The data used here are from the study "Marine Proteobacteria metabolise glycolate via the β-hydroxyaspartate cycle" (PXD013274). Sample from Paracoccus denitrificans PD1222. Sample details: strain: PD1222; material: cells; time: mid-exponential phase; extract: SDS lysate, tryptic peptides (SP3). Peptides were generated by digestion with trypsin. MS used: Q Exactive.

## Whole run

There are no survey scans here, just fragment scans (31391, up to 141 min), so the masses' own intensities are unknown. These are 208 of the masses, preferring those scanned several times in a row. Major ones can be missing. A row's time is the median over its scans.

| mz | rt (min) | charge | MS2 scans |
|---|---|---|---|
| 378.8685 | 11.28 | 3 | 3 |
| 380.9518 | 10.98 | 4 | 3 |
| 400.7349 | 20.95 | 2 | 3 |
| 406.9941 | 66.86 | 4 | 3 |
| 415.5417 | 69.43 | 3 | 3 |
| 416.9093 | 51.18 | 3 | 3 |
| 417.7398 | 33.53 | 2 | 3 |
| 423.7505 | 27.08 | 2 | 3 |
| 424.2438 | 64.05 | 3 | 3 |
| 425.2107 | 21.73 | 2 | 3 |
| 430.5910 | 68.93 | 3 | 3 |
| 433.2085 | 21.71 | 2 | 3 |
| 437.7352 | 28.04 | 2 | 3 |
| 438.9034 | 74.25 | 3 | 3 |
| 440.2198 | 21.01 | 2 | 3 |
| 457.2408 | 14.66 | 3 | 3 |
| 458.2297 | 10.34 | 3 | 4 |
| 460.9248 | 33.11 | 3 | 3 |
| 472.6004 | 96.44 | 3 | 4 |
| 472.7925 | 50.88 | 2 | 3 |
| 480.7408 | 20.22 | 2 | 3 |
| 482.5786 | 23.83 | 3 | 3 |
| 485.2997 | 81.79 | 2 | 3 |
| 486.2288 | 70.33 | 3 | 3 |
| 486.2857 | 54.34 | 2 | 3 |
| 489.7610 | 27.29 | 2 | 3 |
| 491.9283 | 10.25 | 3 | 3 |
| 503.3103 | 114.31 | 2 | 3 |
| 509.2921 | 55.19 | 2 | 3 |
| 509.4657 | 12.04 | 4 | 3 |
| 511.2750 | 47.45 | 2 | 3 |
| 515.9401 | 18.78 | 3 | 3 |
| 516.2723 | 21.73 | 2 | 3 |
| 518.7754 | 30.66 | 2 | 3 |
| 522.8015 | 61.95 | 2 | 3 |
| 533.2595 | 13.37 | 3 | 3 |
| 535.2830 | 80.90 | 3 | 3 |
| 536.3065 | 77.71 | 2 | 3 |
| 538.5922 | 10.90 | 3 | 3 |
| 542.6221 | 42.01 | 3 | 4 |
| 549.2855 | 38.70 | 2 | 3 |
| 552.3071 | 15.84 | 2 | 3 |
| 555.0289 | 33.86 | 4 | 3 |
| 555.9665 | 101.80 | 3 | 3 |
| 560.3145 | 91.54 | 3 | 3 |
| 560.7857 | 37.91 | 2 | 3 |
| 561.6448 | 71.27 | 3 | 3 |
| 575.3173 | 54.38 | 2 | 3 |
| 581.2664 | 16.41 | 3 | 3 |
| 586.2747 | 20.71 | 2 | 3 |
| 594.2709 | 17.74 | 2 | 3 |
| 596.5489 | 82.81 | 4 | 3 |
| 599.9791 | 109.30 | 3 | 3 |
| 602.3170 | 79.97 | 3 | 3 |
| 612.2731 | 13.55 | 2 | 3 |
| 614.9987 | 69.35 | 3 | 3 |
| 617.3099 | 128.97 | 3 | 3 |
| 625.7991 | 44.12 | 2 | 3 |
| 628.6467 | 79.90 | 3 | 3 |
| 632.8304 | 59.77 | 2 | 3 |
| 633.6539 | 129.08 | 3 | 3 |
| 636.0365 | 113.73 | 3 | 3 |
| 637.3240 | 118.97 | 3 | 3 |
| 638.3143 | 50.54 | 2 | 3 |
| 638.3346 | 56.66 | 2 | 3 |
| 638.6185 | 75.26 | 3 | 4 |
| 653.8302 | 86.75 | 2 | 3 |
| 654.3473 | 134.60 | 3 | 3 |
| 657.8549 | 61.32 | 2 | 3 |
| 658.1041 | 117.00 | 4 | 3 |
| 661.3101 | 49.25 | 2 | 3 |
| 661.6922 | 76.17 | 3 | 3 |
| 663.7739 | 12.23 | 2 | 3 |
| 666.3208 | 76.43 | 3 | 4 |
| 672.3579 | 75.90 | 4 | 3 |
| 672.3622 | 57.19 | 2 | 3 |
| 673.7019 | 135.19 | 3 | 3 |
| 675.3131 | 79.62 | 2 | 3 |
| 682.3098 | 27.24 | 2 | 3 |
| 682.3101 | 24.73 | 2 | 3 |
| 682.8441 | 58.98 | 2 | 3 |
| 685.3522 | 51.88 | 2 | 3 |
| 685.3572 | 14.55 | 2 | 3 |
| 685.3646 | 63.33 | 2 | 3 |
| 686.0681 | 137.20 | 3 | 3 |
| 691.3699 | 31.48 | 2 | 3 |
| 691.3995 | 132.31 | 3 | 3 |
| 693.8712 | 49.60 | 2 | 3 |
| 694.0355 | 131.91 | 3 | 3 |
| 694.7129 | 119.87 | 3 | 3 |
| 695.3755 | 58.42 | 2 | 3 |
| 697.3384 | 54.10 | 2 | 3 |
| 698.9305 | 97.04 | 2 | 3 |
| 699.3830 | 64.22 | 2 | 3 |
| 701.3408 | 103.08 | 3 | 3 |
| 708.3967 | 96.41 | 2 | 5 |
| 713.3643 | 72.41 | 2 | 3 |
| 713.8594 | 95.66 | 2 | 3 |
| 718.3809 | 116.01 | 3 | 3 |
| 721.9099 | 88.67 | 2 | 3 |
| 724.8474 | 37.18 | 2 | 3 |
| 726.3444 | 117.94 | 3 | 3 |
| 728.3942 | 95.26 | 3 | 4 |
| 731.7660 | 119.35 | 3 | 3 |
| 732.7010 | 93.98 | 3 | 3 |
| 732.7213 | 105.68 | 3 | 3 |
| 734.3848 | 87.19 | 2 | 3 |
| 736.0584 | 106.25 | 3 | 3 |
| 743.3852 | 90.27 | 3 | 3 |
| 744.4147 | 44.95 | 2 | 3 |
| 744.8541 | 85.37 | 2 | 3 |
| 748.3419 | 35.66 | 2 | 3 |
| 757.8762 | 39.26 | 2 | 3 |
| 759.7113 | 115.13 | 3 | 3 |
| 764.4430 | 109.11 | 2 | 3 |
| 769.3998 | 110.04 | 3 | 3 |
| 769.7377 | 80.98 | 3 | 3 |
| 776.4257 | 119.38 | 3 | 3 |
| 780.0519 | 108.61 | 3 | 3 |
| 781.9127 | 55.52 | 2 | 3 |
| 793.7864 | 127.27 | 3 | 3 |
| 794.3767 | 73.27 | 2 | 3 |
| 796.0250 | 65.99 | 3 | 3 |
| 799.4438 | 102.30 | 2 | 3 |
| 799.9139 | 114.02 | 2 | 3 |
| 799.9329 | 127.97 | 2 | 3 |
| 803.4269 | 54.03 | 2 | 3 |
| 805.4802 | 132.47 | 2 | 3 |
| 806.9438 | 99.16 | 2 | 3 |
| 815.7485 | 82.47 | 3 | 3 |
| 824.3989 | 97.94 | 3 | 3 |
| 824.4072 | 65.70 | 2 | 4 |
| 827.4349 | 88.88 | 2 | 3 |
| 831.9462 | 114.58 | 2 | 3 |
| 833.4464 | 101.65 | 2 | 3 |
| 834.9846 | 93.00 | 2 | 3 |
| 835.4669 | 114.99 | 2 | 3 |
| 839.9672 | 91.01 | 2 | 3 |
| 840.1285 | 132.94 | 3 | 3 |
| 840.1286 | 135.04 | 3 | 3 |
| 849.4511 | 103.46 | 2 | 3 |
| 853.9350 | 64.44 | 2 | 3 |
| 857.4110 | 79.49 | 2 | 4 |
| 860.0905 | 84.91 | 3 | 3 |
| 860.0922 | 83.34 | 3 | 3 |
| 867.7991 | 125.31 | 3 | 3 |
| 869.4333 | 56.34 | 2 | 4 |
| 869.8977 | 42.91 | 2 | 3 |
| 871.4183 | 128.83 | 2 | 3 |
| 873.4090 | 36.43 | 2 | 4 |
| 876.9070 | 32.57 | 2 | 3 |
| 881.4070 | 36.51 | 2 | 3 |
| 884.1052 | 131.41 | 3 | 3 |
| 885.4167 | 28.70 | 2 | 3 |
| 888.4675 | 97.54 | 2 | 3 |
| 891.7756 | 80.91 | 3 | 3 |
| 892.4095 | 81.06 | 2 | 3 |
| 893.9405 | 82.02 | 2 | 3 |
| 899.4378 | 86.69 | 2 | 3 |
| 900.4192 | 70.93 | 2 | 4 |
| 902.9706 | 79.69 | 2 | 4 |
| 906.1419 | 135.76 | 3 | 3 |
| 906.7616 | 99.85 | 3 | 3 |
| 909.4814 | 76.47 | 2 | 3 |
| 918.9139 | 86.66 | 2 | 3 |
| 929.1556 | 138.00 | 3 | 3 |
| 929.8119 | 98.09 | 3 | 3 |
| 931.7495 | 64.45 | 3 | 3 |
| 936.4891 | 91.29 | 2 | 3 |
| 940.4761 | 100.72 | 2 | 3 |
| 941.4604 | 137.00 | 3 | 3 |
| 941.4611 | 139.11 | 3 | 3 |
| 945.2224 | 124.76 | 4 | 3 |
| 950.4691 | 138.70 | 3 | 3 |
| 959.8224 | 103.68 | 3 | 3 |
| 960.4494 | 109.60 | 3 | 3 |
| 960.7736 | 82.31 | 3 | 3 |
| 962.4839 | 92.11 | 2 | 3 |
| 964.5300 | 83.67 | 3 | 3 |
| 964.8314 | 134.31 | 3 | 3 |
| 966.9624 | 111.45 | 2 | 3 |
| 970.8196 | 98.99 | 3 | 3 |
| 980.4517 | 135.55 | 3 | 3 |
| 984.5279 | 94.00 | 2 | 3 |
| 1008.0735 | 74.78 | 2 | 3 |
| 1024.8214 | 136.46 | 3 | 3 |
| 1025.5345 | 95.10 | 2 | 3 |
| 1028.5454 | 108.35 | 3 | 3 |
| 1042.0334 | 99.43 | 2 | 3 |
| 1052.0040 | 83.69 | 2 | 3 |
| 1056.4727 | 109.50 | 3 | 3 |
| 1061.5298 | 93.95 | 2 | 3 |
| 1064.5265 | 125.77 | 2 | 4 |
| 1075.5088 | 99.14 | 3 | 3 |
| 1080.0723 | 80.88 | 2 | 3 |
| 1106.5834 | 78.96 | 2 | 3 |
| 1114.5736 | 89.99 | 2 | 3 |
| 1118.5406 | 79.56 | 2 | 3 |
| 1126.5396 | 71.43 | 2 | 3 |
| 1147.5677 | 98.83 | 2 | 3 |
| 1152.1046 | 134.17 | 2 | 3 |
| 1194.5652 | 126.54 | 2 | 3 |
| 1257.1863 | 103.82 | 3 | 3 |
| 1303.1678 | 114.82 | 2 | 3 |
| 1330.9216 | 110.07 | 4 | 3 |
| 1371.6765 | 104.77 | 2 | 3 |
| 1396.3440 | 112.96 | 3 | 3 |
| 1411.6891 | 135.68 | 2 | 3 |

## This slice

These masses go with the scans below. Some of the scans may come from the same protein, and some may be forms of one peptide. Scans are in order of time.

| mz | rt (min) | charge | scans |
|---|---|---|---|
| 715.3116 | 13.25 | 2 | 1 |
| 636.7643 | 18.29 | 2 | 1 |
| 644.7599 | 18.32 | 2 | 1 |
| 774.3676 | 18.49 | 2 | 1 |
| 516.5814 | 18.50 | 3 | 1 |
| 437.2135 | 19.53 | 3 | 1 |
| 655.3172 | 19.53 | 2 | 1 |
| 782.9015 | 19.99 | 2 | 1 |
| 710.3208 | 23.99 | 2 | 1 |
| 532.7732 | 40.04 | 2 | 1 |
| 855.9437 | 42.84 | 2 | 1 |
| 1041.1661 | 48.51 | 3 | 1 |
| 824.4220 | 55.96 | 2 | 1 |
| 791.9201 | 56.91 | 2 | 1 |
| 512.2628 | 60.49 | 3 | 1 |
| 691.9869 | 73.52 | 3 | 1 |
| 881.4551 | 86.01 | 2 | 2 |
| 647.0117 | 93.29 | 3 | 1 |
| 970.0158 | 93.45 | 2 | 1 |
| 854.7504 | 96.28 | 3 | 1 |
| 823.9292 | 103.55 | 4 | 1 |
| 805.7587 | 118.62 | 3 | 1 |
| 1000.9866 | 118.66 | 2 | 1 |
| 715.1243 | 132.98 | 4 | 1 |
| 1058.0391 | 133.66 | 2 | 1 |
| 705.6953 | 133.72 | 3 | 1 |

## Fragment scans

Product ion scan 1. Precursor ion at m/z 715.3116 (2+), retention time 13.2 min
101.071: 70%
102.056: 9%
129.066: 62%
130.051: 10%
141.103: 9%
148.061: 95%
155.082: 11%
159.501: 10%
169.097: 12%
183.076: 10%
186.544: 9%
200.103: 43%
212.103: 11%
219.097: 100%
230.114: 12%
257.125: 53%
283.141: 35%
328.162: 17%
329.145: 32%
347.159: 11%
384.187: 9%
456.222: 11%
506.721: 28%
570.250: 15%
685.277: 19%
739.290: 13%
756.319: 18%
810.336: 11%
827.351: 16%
Leading candidate: PANTGEDAAQGAQAE, probability 99%
Protein: Carboxyl-terminal protease (Pden_2508, A1B501)
Peak labels:
m/z 101.071: Q immonium
m/z 102.056: E immonium
m/z 129.066: internal GA
m/z 130.051: y1-H2O
m/z 141.103: a2
m/z 148.061: y1
m/z 169.097: b2
m/z 200.103: internal AQ
m/z 219.097: y2
m/z 257.125: internal AQG
m/z 283.141: b3
m/z 328.162: internal AAQG
m/z 329.145: y3-H2O
m/z 347.159: y3
m/z 384.187: b4
m/z 570.250: b6
m/z 685.277: b7
m/z 739.290: b8-NH3
m/z 756.319: b8
m/z 810.336: b9-NH3
m/z 827.351: b9

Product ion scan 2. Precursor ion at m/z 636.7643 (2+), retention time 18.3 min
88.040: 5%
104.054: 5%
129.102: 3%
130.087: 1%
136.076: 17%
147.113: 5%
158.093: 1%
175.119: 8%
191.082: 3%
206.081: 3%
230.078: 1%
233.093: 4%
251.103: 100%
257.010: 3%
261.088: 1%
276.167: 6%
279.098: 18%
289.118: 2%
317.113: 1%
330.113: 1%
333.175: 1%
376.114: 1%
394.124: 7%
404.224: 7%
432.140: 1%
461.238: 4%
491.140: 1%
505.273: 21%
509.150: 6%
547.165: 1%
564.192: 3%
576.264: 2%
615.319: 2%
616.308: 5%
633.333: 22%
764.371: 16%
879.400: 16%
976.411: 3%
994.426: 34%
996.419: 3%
Leading candidate: DYDDMQTQTR, probability 99%
Protein: Carboxyl-terminal protease (Pden_2508, A1B501)
Peak labels:
m/z 88.040: a1
m/z 104.054: M immonium
m/z 136.076: Y immonium
m/z 158.093: y1-NH3
m/z 175.119: y1
m/z 251.103: a2
m/z 261.088: b2-H2O
m/z 276.167: y2
m/z 279.098: b2
m/z 376.114: b3-H2O
m/z 394.124: b3
m/z 404.224: y3
m/z 491.140: b4-H2O
m/z 505.273: y4
m/z 509.150: b4
m/z 615.319: y5-H2O
m/z 616.308: y5-NH3
m/z 633.333: y5
m/z 764.371: y6
m/z 879.400: y7
m/z 976.411: y8-H2O
m/z 994.426: y8

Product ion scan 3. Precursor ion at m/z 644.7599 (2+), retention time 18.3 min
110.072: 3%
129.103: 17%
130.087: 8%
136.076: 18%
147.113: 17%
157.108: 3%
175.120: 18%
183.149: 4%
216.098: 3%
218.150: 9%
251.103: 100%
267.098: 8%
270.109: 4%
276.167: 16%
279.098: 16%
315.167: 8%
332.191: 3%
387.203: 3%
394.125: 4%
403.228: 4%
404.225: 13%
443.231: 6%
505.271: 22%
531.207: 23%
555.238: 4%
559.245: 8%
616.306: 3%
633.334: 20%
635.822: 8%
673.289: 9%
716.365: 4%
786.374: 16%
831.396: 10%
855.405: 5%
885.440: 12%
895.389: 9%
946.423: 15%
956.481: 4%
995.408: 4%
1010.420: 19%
Against scan 2, the neutral mass is about 15.99 Da heavier. Recurring here: that scan's b2, b3, y1, y2, y3, y4 and y5. Shifted by that mass: that scan's y7 to 895.389, y8 to 1010.420.
Leading candidate: DYDDM(ox)QTQTR, probability 99%
Protein: Carboxyl-terminal protease (Pden_2508, A1B501)
Peak labels:
m/z 136.076: Y immonium
m/z 157.108: y1-H2O
m/z 175.120: y1
m/z 251.103: a2
m/z 276.167: y2
m/z 279.098: b2
m/z 387.203: y3-NH3
m/z 394.125: b3
m/z 404.225: y3
m/z 505.271: y4
m/z 616.306: y5-NH3
m/z 633.334: y5
m/z 716.365: y6-CH4SO
m/z 831.396: y7-CH4SO
m/z 895.389: y7
m/z 946.423: y8-CH4SO
m/z 1010.420: y8

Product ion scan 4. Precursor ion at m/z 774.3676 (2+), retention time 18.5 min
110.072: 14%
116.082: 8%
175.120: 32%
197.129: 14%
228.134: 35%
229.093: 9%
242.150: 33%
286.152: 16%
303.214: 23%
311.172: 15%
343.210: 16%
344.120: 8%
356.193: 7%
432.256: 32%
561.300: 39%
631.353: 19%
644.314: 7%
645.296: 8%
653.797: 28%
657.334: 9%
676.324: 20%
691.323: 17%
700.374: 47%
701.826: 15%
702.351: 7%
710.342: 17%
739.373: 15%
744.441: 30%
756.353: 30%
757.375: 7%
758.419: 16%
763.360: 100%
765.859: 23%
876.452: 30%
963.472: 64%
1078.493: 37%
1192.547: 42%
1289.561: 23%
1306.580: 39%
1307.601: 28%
Leading candidate: GALNNDSISDEERK, probability 99%
Protein: Carboxyl-terminal protease (Pden_2508, A1B501)
Peak labels:
m/z 228.134: internal LN
m/z 229.093: internal NN
m/z 242.150: b3
m/z 286.152: internal ER
m/z 303.214: y2
m/z 344.120: internal NND
m/z 356.193: b4
m/z 432.256: y3
m/z 561.300: y4
m/z 653.797: y11^2+
m/z 676.324: y5
m/z 701.826: y12-NH3^2+
m/z 710.342: y12^2+
m/z 763.360: y6
m/z 765.859: precursor-NH3^2+
m/z 876.452: y7
m/z 963.472: y8
m/z 1078.493: y9
m/z 1192.547: y10
m/z 1289.561: y11-NH3
m/z 1306.580: y11

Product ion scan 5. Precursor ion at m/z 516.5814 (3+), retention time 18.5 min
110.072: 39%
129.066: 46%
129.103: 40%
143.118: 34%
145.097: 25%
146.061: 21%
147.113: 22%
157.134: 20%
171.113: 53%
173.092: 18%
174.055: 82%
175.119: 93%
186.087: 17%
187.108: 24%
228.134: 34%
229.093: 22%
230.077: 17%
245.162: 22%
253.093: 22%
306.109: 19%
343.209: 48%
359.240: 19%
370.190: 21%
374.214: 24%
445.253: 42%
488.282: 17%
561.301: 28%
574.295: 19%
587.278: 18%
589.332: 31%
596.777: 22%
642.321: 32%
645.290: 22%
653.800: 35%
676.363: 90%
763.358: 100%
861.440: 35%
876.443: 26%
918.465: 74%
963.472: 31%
Same neutral mass as scan 4, in a different charge state and at about the same time. Recurring here: that scan's y4, y6, y7, y8 and y11^2+.
Leading candidate: GALNNDSISDEERK, probability 99%
Protein: Carboxyl-terminal protease (Pden_2508, A1B501)
Peak labels:
m/z 129.066: b2
m/z 129.103: y1-H2O
m/z 147.113: y1
m/z 561.301: y4
m/z 596.777: y10^2+
m/z 645.290: y11-NH3^2+
m/z 653.800: y11^2+
m/z 763.358: y6
m/z 876.443: y7
m/z 963.472: y8

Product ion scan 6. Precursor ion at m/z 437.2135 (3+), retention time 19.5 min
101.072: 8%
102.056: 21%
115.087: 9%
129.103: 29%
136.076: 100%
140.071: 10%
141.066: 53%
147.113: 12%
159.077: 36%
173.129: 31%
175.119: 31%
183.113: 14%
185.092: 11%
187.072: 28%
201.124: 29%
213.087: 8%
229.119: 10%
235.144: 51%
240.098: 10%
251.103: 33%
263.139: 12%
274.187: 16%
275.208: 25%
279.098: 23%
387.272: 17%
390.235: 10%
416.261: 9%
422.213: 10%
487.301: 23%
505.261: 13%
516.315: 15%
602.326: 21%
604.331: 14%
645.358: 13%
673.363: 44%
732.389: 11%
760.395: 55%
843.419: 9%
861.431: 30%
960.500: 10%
Leading candidate: ADYVEQVDDKK, probability 99%
Protein: Carboxyl-terminal protease (Pden_2508, A1B501)
Peak labels:
m/z 101.072: Q immonium
m/z 102.056: E immonium
m/z 129.103: y1-H2O
m/z 136.076: Y immonium
m/z 147.113: y1
m/z 159.077: a2
m/z 187.072: b2
m/z 275.208: y2
m/z 390.235: y3
m/z 422.213: y7-H2O^2+
m/z 505.261: y4
m/z 604.331: y5
m/z 732.389: y6
m/z 843.419: y7-H2O
m/z 861.431: y7
m/z 960.500: y8

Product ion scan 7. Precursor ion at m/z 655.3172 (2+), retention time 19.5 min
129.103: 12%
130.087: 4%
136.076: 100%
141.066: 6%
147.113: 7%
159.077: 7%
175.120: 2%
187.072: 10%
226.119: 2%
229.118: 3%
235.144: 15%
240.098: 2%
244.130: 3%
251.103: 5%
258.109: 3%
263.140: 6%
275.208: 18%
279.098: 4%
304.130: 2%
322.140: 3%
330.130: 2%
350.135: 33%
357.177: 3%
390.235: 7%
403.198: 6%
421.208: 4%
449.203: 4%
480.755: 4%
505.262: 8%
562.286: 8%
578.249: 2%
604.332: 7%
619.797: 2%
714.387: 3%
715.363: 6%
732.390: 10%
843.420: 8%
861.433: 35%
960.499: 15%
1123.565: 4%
Same neutral mass as scan 6, in a different charge state and at about the same time. Shared peaks include scan 6's y1, y2, y3, y4, y5, y6, y7 and y8.
Leading candidate: ADYVEQVDDKK, probability 99%
Protein: Carboxyl-terminal protease (Pden_2508, A1B501)
Peak labels:
m/z 129.103: y1-H2O
m/z 130.087: y1-NH3
m/z 136.076: Y immonium
m/z 147.113: y1
m/z 159.077: a2
m/z 187.072: b2
m/z 229.118: internal VE
m/z 235.144: internal YV-CO
m/z 240.098: internal EQ-H2O
m/z 244.130: internal DK
m/z 251.103: internal DY-CO
m/z 258.109: internal EQ
m/z 263.140: internal YV
m/z 275.208: y2
m/z 279.098: internal DY
m/z 322.140: a3
m/z 330.130: internal VDD
m/z 350.135: b3
m/z 357.177: internal VEQ
m/z 390.235: y3
m/z 421.208: a4
m/z 449.203: b4
m/z 480.755: y8^2+
m/z 505.262: y4
m/z 562.286: y9^2+
m/z 578.249: b5
m/z 604.332: y5
m/z 619.797: y10^2+
m/z 715.363: y6-NH3
m/z 732.390: y6
m/z 843.420: y7-H2O
m/z 861.433: y7
m/z 960.499: y8
m/z 1123.565: y9

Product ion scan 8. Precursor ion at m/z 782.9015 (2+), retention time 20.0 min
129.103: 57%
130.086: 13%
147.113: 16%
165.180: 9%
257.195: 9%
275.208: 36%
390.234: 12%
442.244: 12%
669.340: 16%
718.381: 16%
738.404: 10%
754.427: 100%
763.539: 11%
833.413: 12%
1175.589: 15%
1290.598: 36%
Relative to scan 7, this peptide measures about 255.17 Da heavier. The peaks in common include scan 7's y1, y2 and y3. Moved by the same mass: scan 7's b2 to 442.244 (b4 here), b5 to 833.413 (b7 here).
Leading candidate: VRADYVEQVDDKK, probability 90%
Protein: Carboxyl-terminal protease (Pden_2508, A1B501)
Peak labels:
m/z 129.103: y1-H2O
m/z 130.086: y1-NH3
m/z 147.113: y1
m/z 257.195: y2-H2O
m/z 275.208: y2
m/z 390.234: y3
m/z 442.244: b4
m/z 833.413: b7
m/z 1175.589: b10
m/z 1290.598: b11

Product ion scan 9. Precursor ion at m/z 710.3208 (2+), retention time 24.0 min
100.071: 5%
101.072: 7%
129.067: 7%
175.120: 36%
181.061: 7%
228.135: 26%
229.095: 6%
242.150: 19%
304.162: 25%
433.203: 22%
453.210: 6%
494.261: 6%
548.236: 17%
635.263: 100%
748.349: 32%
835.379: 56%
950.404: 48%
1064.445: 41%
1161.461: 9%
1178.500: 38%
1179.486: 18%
Compared with scan 4, the neutral mass is about 128.09 Da lighter. Shared peaks include that scan's b3. Shifted by that mass: that scan's y2 to 175.120 (y1 here), y3 to 304.162 (y2 here), y4 to 433.203 (y3 here), y5 to 548.236 (y4 here), y6 to 635.263 (y5 here).
Leading candidate: GALNNDSISDEER, probability 99%
Protein: Carboxyl-terminal protease (Pden_2508, A1B501)
Peak labels:
m/z 101.072: a2
m/z 129.067: b2
m/z 175.120: y1
m/z 228.135: internal LN
m/z 229.095: internal NN
m/z 242.150: b3
m/z 304.162: y2
m/z 433.203: y3
m/z 453.210: b5-NH3
m/z 548.236: y4
m/z 635.263: y5
m/z 748.349: y6
m/z 835.379: y7
m/z 950.404: y8
m/z 1064.445: y9
m/z 1161.461: y10-NH3
m/z 1178.500: y10

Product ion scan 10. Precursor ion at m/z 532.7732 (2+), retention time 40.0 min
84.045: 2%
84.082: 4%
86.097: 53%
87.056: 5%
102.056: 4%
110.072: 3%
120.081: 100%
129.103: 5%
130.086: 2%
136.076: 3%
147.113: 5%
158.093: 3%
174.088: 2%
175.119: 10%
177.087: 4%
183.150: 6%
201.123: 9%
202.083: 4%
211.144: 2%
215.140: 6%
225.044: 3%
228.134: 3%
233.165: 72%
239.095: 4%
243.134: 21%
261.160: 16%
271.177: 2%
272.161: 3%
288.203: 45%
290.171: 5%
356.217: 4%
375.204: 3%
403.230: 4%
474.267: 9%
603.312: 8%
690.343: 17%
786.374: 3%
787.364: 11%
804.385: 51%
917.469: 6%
Leading candidate: FLNSEADLR, probability 99%
Protein: Carboxyl-terminal protease (Pden_2508, A1B501)
Peak labels:
m/z 84.045: E-H2O immonium
m/z 86.097: L/I immonium
m/z 87.056: N immonium
m/z 102.056: E immonium
m/z 120.081: F immonium
m/z 158.093: y1-NH3
m/z 174.088: internal NS-CO
m/z 175.119: y1
m/z 202.083: internal NS
m/z 228.134: internal LN
m/z 233.165: a2
m/z 261.160: b2
m/z 271.177: y2-NH3
m/z 288.203: y2
m/z 375.204: b3
m/z 403.230: y3
m/z 474.267: y4
m/z 603.312: y5
m/z 690.343: y6
m/z 786.374: y7-H2O
m/z 787.364: y7-NH3
m/z 804.385: y7
m/z 917.469: y8

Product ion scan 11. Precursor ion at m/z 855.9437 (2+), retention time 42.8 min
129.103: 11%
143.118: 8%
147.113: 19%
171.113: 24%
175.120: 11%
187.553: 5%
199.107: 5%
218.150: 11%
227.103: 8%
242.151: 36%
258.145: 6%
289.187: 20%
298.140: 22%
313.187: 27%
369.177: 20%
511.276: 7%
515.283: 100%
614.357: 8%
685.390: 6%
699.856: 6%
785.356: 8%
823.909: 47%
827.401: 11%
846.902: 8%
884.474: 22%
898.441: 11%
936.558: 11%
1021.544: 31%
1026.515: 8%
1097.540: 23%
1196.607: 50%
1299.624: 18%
Leading candidate: GLAAVDYHAQAVPEAAK, probability 99%
Protein: Carboxyl-terminal protease (Pden_2508, A1B501)
Peak labels:
m/z 129.103: y1-H2O
m/z 143.118: a2
m/z 147.113: y1
m/z 171.113: b2
m/z 199.107: internal PE-CO
m/z 218.150: y2
m/z 227.103: internal PE
m/z 242.151: b3
m/z 289.187: y3
m/z 298.140: internal PEA
m/z 313.187: b4
m/z 369.177: internal PEAA
m/z 511.276: y10^2+
m/z 515.283: y5
m/z 614.357: y6
m/z 685.390: y7
m/z 699.856: y13^2+
m/z 827.401: b8
m/z 898.441: b9
m/z 1021.544: y10
m/z 1097.540: b11
m/z 1196.607: b12
m/z 1299.624: y12

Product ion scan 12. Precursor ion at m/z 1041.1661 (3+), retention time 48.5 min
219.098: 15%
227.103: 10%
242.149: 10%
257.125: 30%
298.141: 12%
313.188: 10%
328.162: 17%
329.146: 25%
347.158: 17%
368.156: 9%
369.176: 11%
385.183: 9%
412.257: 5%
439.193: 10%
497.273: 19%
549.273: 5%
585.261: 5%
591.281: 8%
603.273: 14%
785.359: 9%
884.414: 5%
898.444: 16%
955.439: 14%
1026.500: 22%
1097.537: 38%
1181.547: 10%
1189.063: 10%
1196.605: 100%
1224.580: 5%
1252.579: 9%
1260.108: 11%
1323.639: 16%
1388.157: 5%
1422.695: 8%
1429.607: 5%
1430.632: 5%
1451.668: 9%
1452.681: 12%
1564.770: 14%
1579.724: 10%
Compared with scan 11, this peptide measures about 1410.60 Da heavier. Recurring here: scan 11's b3, b4, b9, b11 and b12.
Leading candidate: GLAAVDYHAQAVPEAAKPANTGEDAAQGAQAE, probability 90%
Protein: Carboxyl-terminal protease (Pden_2508, A1B501)
Peak labels:
m/z 219.098: y2
m/z 227.103: internal PE
m/z 242.149: b3
m/z 257.125: internal AQG
m/z 298.141: internal PEA
m/z 313.188: b4
m/z 328.162: internal AAQG
m/z 329.146: y3-H2O
m/z 347.158: y3
m/z 369.176: internal PEAA
m/z 385.183: internal QGAQ
m/z 412.257: b5
m/z 497.273: internal PEAAK
m/z 549.273: b11^2+
m/z 585.261: y6-H2O
m/z 603.273: y6
m/z 898.444: b9
m/z 1026.500: b10
m/z 1097.537: b11
m/z 1189.063: b24^2+
m/z 1196.605: b12
m/z 1224.580: b25^2+
m/z 1260.108: b26^2+
m/z 1388.157: b29^2+
m/z 1422.695: b14
m/z 1429.607: y15
m/z 1564.770: b16

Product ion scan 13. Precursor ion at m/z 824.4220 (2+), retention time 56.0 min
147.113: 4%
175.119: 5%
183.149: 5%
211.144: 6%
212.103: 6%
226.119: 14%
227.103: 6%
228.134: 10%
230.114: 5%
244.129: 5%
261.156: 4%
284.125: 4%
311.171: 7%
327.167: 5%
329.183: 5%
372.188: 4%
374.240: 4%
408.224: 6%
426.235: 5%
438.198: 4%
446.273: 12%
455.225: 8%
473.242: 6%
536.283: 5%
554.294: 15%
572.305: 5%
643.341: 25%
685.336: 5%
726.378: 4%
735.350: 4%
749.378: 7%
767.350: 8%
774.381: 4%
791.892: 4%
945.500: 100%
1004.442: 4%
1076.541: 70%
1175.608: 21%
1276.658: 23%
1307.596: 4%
Leading candidate: GSVQTVMPVTSDSAIR, probability 99%
Protein: Carboxyl-terminal protease (Pden_2508, A1B501)
Peak labels:
m/z 175.119: y1
m/z 212.103: internal QT-H2O
m/z 226.119: b3-H2O
m/z 228.134: internal VQ
m/z 230.114: internal QT
m/z 244.129: b3
m/z 311.171: internal VQT-H2O
m/z 329.183: internal VQT
m/z 372.188: b4
m/z 446.273: y4
m/z 455.225: b5-H2O
m/z 554.294: b6-H2O
m/z 572.305: b6
m/z 685.336: b7-H2O
m/z 749.378: y7
m/z 945.500: y9
m/z 1076.541: y10
m/z 1175.608: y11
m/z 1276.658: y12
Probable second peptide in the scan: LPEGTEMVM(ox)PGDNLK, charge 2, m/z 823.89; its peaks: y1 147.113, b2 211.144, y3 374.240, y6 643.341, b9 1004.442, y12 1307.596

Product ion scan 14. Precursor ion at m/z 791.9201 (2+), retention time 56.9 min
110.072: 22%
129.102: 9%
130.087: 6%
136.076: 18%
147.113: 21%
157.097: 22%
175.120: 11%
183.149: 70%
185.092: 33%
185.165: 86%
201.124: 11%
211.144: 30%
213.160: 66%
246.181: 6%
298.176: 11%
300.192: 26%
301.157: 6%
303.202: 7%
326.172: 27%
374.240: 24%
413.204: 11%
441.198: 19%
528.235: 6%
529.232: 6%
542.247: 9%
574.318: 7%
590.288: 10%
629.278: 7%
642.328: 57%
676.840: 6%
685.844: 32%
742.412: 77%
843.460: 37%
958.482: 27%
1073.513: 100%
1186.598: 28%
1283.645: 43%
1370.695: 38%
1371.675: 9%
Leading candidate: VISPIDDTPAAEAGVK, probability 99%
Protein: Carboxyl-terminal protease (Pden_2508, A1B501)
Peak labels:
m/z 129.102: y1-H2O
m/z 130.087: y1-NH3
m/z 147.113: y1
m/z 157.097: internal GV
m/z 183.149: internal PI-CO
m/z 185.092: internal SP
m/z 185.165: a2
m/z 201.124: internal IS
m/z 211.144: internal PI
m/z 213.160: b2
m/z 246.181: y2
m/z 298.176: internal ISP
m/z 300.192: b3
m/z 303.202: y3
m/z 326.172: internal PID
m/z 374.240: y4
m/z 413.204: internal SPID
m/z 441.198: internal PIDD
m/z 542.247: internal PIDDT
m/z 574.318: y6
m/z 642.328: y13^2+
m/z 676.840: y14-H2O^2+
m/z 685.844: y14^2+
m/z 742.412: y8
m/z 843.460: y9
m/z 958.482: y10
m/z 1073.513: y11
m/z 1186.598: y12
m/z 1283.645: y13
m/z 1370.695: y14

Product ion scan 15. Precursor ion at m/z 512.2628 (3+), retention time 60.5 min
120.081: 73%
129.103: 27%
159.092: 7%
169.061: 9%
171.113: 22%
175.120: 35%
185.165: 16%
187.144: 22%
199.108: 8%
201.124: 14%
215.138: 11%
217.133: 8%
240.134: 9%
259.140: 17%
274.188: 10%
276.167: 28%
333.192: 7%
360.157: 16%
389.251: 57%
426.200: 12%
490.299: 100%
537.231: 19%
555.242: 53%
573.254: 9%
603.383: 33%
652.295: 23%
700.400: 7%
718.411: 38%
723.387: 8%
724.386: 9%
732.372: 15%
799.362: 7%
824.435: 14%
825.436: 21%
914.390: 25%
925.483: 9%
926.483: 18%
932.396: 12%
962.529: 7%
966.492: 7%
Leading candidate: EGEKEPFDLTITR, probability 99%
Protein: Carboxyl-terminal protease (Pden_2508, A1B501)
Peak labels:
m/z 120.081: F immonium
m/z 169.061: b2-H2O
m/z 175.120: y1
m/z 187.144: internal LT-CO
m/z 215.138: internal LT
m/z 259.140: y2-NH3
m/z 276.167: y2
m/z 360.157: internal PFD
m/z 389.251: y3
m/z 426.200: b4-H2O
m/z 490.299: y4
m/z 555.242: b5-H2O
m/z 573.254: b5
m/z 603.383: y5
m/z 652.295: b6-H2O
m/z 700.400: y6-H2O
m/z 718.411: y6
m/z 799.362: b7-H2O
m/z 914.390: b8-H2O
m/z 932.396: b8
m/z 962.529: y8

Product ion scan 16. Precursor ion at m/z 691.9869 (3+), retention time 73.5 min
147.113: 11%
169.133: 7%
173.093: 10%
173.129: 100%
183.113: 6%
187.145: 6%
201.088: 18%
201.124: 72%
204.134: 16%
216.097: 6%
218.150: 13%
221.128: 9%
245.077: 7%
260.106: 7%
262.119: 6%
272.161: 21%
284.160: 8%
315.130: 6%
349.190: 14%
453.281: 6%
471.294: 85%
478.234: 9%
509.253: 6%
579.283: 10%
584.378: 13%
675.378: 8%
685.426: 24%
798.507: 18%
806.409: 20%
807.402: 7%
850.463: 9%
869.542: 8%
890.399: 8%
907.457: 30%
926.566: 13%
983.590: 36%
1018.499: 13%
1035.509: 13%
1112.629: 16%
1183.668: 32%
Leading candidate: ISTFNDETMQTLNTEMAK, probability 99%
Protein: Carboxyl-terminal protease (Pden_2508, A1B501)
Peak labels:
m/z 147.113: y1
m/z 173.129: a2
m/z 183.113: b2-H2O
m/z 201.124: b2
m/z 216.097: internal NT
m/z 218.150: y2
m/z 245.077: internal DE
m/z 260.106: internal MQ
m/z 262.119: internal FN
m/z 284.160: b3-H2O
m/z 349.190: y3
m/z 478.234: y4
m/z 509.253: y9-H2O^2+
m/z 579.283: y5
m/z 806.409: y7
m/z 890.399: b8-H2O
m/z 907.457: y8
m/z 1018.499: y9-NH3
m/z 1035.509: y9
Probable second peptide in the scan: TVAEGGALTLPGIGK, charge 2, m/z 692.40; its peaks: y2 204.134, b3 272.161, y5 471.294, y6 584.378, y7 685.426, y8 798.507, y9 869.542, y10 926.566, y11 983.590, y12 1112.629, y13 1183.668

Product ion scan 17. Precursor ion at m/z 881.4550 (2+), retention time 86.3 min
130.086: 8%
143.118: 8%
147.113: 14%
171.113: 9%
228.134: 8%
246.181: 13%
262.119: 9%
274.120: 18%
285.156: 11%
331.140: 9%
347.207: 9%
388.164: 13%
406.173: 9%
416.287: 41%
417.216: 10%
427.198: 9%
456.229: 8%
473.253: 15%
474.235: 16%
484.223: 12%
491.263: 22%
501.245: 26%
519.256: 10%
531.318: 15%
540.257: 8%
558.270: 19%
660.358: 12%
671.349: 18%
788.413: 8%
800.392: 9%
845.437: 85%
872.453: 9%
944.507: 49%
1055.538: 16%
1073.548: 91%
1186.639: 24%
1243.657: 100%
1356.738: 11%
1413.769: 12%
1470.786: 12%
Leading candidate: GSFGGLGIEVGQEDGLVK, probability 99%
Protein: Carboxyl-terminal protease (Pden_2508, A1B501)
Peak labels:
m/z 130.086: y1-NH3
m/z 143.118: internal GL-CO
m/z 147.113: y1
m/z 171.113: internal GL
m/z 228.134: internal GGL
m/z 246.181: y2
m/z 262.119: internal FGG
m/z 274.120: b3-H2O
m/z 285.156: internal VGQ
m/z 331.140: b4-H2O
m/z 388.164: b5-H2O
m/z 406.173: b5
m/z 416.287: y4
m/z 491.263: a6
m/z 501.245: b6-H2O
m/z 519.256: b6
m/z 531.318: y5
m/z 558.270: b7-H2O
m/z 660.358: y6
m/z 671.349: b8-H2O
m/z 788.413: y7
m/z 800.392: b9-H2O
m/z 845.437: y8
m/z 872.453: precursor-H2O^2+
m/z 944.507: y9
m/z 1055.538: y10-H2O
m/z 1073.548: y10
m/z 1186.639: y11
m/z 1243.657: y12
m/z 1356.738: y13
m/z 1413.769: y14
m/z 1470.786: y15

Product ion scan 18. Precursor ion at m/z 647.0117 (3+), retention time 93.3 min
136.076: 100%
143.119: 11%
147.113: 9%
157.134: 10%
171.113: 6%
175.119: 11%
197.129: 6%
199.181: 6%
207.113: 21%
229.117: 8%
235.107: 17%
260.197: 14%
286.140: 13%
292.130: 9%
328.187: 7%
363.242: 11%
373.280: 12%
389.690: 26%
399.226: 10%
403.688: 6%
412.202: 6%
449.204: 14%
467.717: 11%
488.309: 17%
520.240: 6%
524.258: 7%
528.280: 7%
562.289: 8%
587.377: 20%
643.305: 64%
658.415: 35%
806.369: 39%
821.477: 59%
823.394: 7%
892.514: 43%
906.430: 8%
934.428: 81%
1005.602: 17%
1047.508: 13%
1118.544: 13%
Leading candidate: LREEDYQLAYAVDILK, probability 99%
Protein: Carboxyl-terminal protease (Pden_2508, A1B501)
Peak labels:
m/z 136.076: Y immonium
m/z 143.119: internal AV-CO
m/z 147.113: y1
m/z 171.113: internal AV
m/z 207.113: internal AY-CO
m/z 229.117: internal DI
m/z 235.107: internal AY
m/z 260.197: y2
m/z 286.140: internal AVD
m/z 292.130: internal YQ
m/z 328.187: internal VDI
m/z 373.280: y3
m/z 399.226: internal AVDI
m/z 403.688: b6^2+
m/z 449.204: internal YAVD
m/z 467.717: b7^2+
m/z 488.309: y4
m/z 520.240: internal DYQL
m/z 524.258: b8^2+
m/z 528.280: b4
m/z 587.377: y5
m/z 643.305: b5
m/z 658.415: y6
m/z 806.369: b6
m/z 821.477: y7
m/z 892.514: y8
m/z 906.430: a7
m/z 934.428: b7
m/z 1005.602: y9
m/z 1047.508: b8
m/z 1118.544: b9

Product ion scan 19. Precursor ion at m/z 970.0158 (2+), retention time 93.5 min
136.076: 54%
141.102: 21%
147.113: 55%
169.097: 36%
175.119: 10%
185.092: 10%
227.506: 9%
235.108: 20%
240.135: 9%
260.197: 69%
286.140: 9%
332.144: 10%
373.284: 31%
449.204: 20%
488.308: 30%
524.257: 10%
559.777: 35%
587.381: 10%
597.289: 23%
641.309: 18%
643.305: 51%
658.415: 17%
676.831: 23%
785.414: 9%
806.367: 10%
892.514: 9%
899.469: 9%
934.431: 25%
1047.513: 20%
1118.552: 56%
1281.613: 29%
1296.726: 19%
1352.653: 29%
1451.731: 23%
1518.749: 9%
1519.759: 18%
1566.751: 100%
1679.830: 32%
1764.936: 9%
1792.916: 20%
The same neutral mass as scan 18, in a different charge state and at about the same time. Recurring here: scan 18's b9, y1, y2, y3, y4, y5, y6 and y8.
Leading candidate: LREEDYQLAYAVDILK, probability 99%
Protein: Carboxyl-terminal protease (Pden_2508, A1B501)
Peak labels:
m/z 136.076: Y immonium
m/z 147.113: y1
m/z 235.108: internal AY
m/z 260.197: y2
m/z 286.140: internal AVD
m/z 373.284: y3
m/z 449.204: internal YAVD
m/z 488.308: y4
m/z 524.257: b8^2+
m/z 559.777: b9^2+
m/z 587.381: y5
m/z 641.309: b10^2+
m/z 643.305: b5
m/z 658.415: y6
m/z 676.831: b11^2+
m/z 806.367: b6
m/z 892.514: y8
m/z 934.431: b7
m/z 1047.513: b8
m/z 1118.552: b9
m/z 1281.613: b10
m/z 1296.726: y11
m/z 1352.653: b11
m/z 1451.731: b12
m/z 1566.751: b13
m/z 1679.830: b14
m/z 1792.916: b15

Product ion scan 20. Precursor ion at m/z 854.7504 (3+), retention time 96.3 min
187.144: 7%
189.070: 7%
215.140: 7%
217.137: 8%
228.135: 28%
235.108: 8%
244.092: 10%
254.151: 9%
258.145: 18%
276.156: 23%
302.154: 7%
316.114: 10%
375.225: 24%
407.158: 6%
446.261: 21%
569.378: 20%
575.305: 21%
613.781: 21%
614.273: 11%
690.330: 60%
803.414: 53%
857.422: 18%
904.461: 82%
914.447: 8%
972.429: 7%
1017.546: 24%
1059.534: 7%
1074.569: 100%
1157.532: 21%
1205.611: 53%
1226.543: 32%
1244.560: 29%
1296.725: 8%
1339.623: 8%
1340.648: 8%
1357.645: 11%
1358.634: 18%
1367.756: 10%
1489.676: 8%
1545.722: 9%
Leading candidate: AGDYITHVNGESLMGLTLDEAVEK, probability 99%
Protein: Carboxyl-terminal protease (Pden_2508, A1B501)
Peak labels:
m/z 187.144: internal IT-CO
m/z 189.070: internal MG
m/z 215.140: internal IT
m/z 244.092: b3
m/z 258.145: y2-H2O
m/z 276.156: y2
m/z 302.154: internal LMG
m/z 316.114: internal DEA
m/z 375.225: y3
m/z 407.158: b4
m/z 446.261: y4
m/z 575.305: y5
m/z 613.781: b12-H2O^2+
m/z 614.273: b12-NH3^2+
m/z 690.330: y6
m/z 803.414: y7
m/z 857.422: b8
m/z 904.461: y8
m/z 1017.546: y9
m/z 1074.569: y10
m/z 1157.532: b11
m/z 1205.611: y11
m/z 1226.543: b12-H2O
m/z 1244.560: b12
m/z 1339.623: b13-H2O
m/z 1357.645: b13
m/z 1545.722: b15

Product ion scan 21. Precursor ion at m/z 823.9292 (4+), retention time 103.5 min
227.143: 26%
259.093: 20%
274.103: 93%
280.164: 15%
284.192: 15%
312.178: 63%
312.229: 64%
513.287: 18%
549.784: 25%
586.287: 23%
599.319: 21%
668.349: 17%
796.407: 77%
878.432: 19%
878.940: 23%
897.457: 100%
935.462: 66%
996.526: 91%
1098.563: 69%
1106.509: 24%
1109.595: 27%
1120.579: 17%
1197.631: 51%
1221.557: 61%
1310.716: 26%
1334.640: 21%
Leading candidate: TGDLAQGKPMVVLINGGSASASEIVTGALQDHR, probability 90%
Protein: Carboxyl-terminal protease (Pden_2508, A1B501)
Peak labels:
m/z 274.103: b3
m/z 312.178: y2
m/z 312.229: internal VVL
m/z 549.784: b11^2+
m/z 586.287: b6
m/z 599.319: b12^2+
m/z 668.349: y5
m/z 796.407: y7
m/z 878.432: y18^2+
m/z 878.940: y18^2+ 13C
m/z 897.457: y8
m/z 935.462: y19^2+
m/z 996.526: y9
m/z 1098.563: b11
m/z 1197.631: b12
m/z 1310.716: b13

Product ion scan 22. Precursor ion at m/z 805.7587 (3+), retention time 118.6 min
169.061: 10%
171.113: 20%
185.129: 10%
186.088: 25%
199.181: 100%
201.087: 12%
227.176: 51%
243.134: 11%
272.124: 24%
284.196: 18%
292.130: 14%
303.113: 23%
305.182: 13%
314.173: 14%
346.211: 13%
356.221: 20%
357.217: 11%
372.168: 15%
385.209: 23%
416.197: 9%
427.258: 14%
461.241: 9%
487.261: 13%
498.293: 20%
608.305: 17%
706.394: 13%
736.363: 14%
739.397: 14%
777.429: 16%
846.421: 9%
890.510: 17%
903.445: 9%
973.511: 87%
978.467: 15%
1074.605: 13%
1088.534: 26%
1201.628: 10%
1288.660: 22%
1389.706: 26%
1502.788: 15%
Leading candidate: LIEAAINGMLTSLDPHSSFLSAK, probability 99%
Protein: Carboxyl-terminal protease (Pden_2508, A1B501)
Peak labels:
m/z 185.129: internal AI
m/z 199.181: a2
m/z 201.087: internal EA
m/z 227.176: b2
m/z 243.134: internal IE
m/z 272.124: internal EAA
m/z 303.113: internal NGM
m/z 305.182: y3
m/z 314.173: internal IEA
m/z 356.221: b3
m/z 385.209: internal IEAA
m/z 416.197: internal INGM
m/z 427.258: b4
m/z 487.261: y9^2+
m/z 498.293: b5
m/z 739.397: y7
m/z 973.511: y9
m/z 1088.534: y10
m/z 1201.628: y11
m/z 1288.660: y12
m/z 1389.706: y13
m/z 1502.788: y14
Probable second peptide in the scan: GQWWQLAVADEDTAKEVEALNQQFDAQK, charge 4, m/z 805.39; its peaks: b2 186.088, y3 346.211, b3 372.168, y5 608.305, y6 736.363, y8 978.467

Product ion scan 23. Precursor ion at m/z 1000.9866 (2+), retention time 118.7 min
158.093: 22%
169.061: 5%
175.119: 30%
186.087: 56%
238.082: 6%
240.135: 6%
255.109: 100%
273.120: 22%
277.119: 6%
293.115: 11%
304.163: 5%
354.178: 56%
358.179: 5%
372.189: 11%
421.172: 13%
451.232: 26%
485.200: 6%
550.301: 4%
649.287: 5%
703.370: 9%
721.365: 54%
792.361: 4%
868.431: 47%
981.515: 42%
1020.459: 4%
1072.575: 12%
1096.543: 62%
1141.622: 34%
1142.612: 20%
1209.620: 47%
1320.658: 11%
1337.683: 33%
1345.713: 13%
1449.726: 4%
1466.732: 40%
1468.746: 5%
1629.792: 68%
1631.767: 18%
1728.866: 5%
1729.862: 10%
Leading candidate: NASVYEQLDLFGNVFER, probability 99%
Protein: Carboxyl-terminal protease (Pden_2508, A1B501)
Peak labels:
m/z 158.093: a2
m/z 169.061: b2-NH3
m/z 175.119: y1
m/z 186.087: b2
m/z 255.109: b3-H2O
m/z 273.120: b3
m/z 277.119: internal FE
m/z 293.115: internal YE
m/z 304.163: y2
m/z 354.178: b4-H2O
m/z 372.189: b4
m/z 421.172: internal YEQ
m/z 451.232: y3
m/z 550.301: y4
m/z 721.365: y6
m/z 792.361: b7
m/z 868.431: y7
m/z 981.515: y8
m/z 1020.459: b9
m/z 1096.543: y9
m/z 1209.620: y10
m/z 1320.658: y11-NH3
m/z 1337.683: y11
m/z 1466.732: y12
m/z 1629.792: y13
m/z 1728.866: y14
m/z 1729.862: y14 13C

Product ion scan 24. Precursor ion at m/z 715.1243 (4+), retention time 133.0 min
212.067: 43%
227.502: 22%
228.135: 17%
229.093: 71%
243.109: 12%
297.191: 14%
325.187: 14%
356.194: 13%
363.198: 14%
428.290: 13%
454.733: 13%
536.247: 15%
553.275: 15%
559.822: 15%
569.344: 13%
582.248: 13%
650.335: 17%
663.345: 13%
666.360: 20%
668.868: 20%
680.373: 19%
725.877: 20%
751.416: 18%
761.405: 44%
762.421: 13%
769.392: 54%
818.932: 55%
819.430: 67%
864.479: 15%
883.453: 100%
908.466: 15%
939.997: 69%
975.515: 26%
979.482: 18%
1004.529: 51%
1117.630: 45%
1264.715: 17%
Leading candidate: NNPGGLLNQAIEVSDAFLDKGEIVSTR, probability 99%
Protein: Carboxyl-terminal protease (Pden_2508, A1B501)
Peak labels:
m/z 212.067: b2-NH3
m/z 228.135: internal LN
m/z 229.093: b2
m/z 243.109: internal NQ
m/z 325.187: internal PGGL
m/z 356.194: internal LNQ
m/z 363.198: y3
m/z 536.247: b6-NH3
m/z 553.275: b6
m/z 666.360: b7
m/z 725.877: y13^2+
m/z 761.405: y7
m/z 769.392: y14^2+
m/z 818.932: y15^2+
m/z 819.430: y15^2+ 13C
m/z 883.453: y16^2+
m/z 908.466: b9
m/z 939.997: y17^2+
m/z 975.515: y18^2+
m/z 979.482: b10
m/z 1004.529: y9
m/z 1117.630: y10

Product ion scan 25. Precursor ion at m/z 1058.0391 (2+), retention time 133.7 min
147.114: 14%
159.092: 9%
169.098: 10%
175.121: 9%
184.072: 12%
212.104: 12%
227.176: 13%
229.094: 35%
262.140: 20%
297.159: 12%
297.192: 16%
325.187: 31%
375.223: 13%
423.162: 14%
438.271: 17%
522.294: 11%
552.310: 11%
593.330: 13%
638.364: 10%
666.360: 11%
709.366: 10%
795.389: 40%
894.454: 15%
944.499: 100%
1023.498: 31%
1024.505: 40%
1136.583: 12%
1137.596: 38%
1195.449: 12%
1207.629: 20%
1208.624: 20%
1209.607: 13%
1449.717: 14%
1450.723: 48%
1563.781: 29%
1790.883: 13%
Against scan 24, the neutral mass is about 742.40 Da lighter. The peaks in common include scan 24's b2 and b7. Moved by the same mass: that scan's y10 to 375.223 (y3 here).
Leading candidate: NNPGGLLNQAIEVSDAFLDK, probability 99%
Protein: Carboxyl-terminal protease (Pden_2508, A1B501)
Peak labels:
m/z 147.114: y1
m/z 212.104: internal PGG
m/z 229.094: b2
m/z 262.140: y2
m/z 325.187: internal PGGL
m/z 375.223: y3
m/z 423.162: b5-NH3
m/z 438.271: internal PGGLL
m/z 522.294: y4
m/z 552.310: internal PGGLLN
m/z 593.330: y5
m/z 638.364: a7
m/z 666.360: b7
m/z 795.389: y7
m/z 894.454: y8
m/z 1023.498: y9
m/z 1136.583: y10
m/z 1207.629: y11
m/z 1208.624: y11 13C
m/z 1449.717: y13

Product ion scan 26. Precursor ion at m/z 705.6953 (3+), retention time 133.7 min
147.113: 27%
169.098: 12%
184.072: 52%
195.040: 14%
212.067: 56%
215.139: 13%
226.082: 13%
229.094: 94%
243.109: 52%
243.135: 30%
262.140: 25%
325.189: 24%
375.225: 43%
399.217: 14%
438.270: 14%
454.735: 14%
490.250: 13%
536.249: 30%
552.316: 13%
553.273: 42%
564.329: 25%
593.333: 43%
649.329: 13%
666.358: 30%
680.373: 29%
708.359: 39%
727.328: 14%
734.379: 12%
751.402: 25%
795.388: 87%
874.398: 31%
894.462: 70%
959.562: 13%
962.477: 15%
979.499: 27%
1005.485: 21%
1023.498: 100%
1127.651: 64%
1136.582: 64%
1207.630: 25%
Same neutral mass as scan 25, in a different charge state and at about the same time. The peaks in common include scan 25's y2, y3, y5, y7, y8, y9, y10 and y11.
Leading candidate: NNPGGLLNQAIEVSDAFLDK, probability 99%
Protein: Carboxyl-terminal protease (Pden_2508, A1B501)
Peak labels:
m/z 147.113: y1
m/z 212.067: b2-NH3
m/z 215.139: internal IE-CO
m/z 229.094: b2
m/z 243.109: internal NQ
m/z 243.135: internal IE
m/z 262.140: y2
m/z 325.189: internal PGGL
m/z 375.225: y3
m/z 438.270: internal PGGLL
m/z 536.249: b6-NH3
m/z 552.316: internal PGGLLN
m/z 553.273: b6
m/z 593.333: y5
m/z 649.329: b7-NH3
m/z 666.358: b7
m/z 708.359: y6
m/z 795.388: y7
m/z 894.462: y8
m/z 962.477: b10-NH3
m/z 979.499: b10
m/z 1005.485: y9-H2O
m/z 1023.498: y9
m/z 1136.582: y10
m/z 1207.630: y11
Probable second peptide in the scan: AKDAPEDFLPALNDILMLK, charge 3, m/z 705.38; its peaks: b7 727.328, b8 874.398, y8 959.562, y10 1127.651

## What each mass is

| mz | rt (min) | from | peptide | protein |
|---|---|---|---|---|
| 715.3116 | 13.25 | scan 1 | PANTGEDAAQGAQAE | Carboxyl-terminal protease (A1B501) |
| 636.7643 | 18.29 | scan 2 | DYDDMQTQTR | Carboxyl-terminal protease (A1B501) |
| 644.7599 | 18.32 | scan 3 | DYDDM(ox)QTQTR | Carboxyl-terminal protease (A1B501) |
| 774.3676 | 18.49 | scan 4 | GALNNDSISDEERK | Carboxyl-terminal protease (A1B501) |
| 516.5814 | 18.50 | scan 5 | GALNNDSISDEERK | Carboxyl-terminal protease (A1B501) |
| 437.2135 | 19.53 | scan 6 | ADYVEQVDDKK | Carboxyl-terminal protease (A1B501) |
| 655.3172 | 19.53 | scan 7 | ADYVEQVDDKK | Carboxyl-terminal protease (A1B501) |
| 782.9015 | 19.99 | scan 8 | VRADYVEQVDDKK | Carboxyl-terminal protease (A1B501) |
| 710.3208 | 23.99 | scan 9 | GALNNDSISDEER | Carboxyl-terminal protease (A1B501) |
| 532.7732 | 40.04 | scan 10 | FLNSEADLR | Carboxyl-terminal protease (A1B501) |
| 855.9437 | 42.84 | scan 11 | GLAAVDYHAQAVPEAAK | Carboxyl-terminal protease (A1B501) |
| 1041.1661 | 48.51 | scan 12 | GLAAVDYHAQAVPEAAKPANTGEDAAQGAQAE | Carboxyl-terminal protease (A1B501) |
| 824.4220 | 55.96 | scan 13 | GSVQTVMPVTSDSAIR | Carboxyl-terminal protease (A1B501) |
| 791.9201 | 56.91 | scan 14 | VISPIDDTPAAEAGVK | Carboxyl-terminal protease (A1B501) |
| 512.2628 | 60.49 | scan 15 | EGEKEPFDLTITR | Carboxyl-terminal protease (A1B501) |
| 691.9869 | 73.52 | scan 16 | ISTFNDETMQTLNTEMAK | Carboxyl-terminal protease (A1B501) |
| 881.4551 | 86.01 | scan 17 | GSFGGLGIEVGQEDGLVK | Carboxyl-terminal protease (A1B501) |
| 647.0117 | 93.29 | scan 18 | LREEDYQLAYAVDILK | Carboxyl-terminal protease (A1B501) |
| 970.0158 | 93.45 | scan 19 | LREEDYQLAYAVDILK | Carboxyl-terminal protease (A1B501) |
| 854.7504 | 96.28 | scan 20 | AGDYITHVNGESLMGLTLDEAVEK | Carboxyl-terminal protease (A1B501) |
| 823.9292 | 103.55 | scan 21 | TGDLAQGKPMVVLINGGSASASEIVTGALQDHR | Carboxyl-terminal protease (A1B501) |
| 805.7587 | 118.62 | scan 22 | LIEAAINGMLTSLDPHSSFLSAK | Carboxyl-terminal protease (A1B501) |
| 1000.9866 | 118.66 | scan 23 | NASVYEQLDLFGNVFER | Carboxyl-terminal protease (A1B501) |
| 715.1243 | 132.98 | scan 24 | NNPGGLLNQAIEVSDAFLDKGEIVSTR | Carboxyl-terminal protease (A1B501) |
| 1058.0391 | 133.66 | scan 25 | NNPGGLLNQAIEVSDAFLDK | Carboxyl-terminal protease (A1B501) |
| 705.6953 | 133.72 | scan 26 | NNPGGLLNQAIEVSDAFLDK | Carboxyl-terminal protease (A1B501) |

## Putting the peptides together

- Scans 1, 2, 3, 4, 5, 6, 7, 8, 9, 10, 11, 12, 13, 14, 15, 16, 17, 18, 19, 20, 21, 22, 23, 24, 25 and 26: 21 peptides of Carboxyl-terminal protease (Pden_2508, A1B501). These scans cover residues 34-154, 170-182, 203-220, 240-266, 280-312, 325-340, 387-409 and 424-471 of its 471 residues.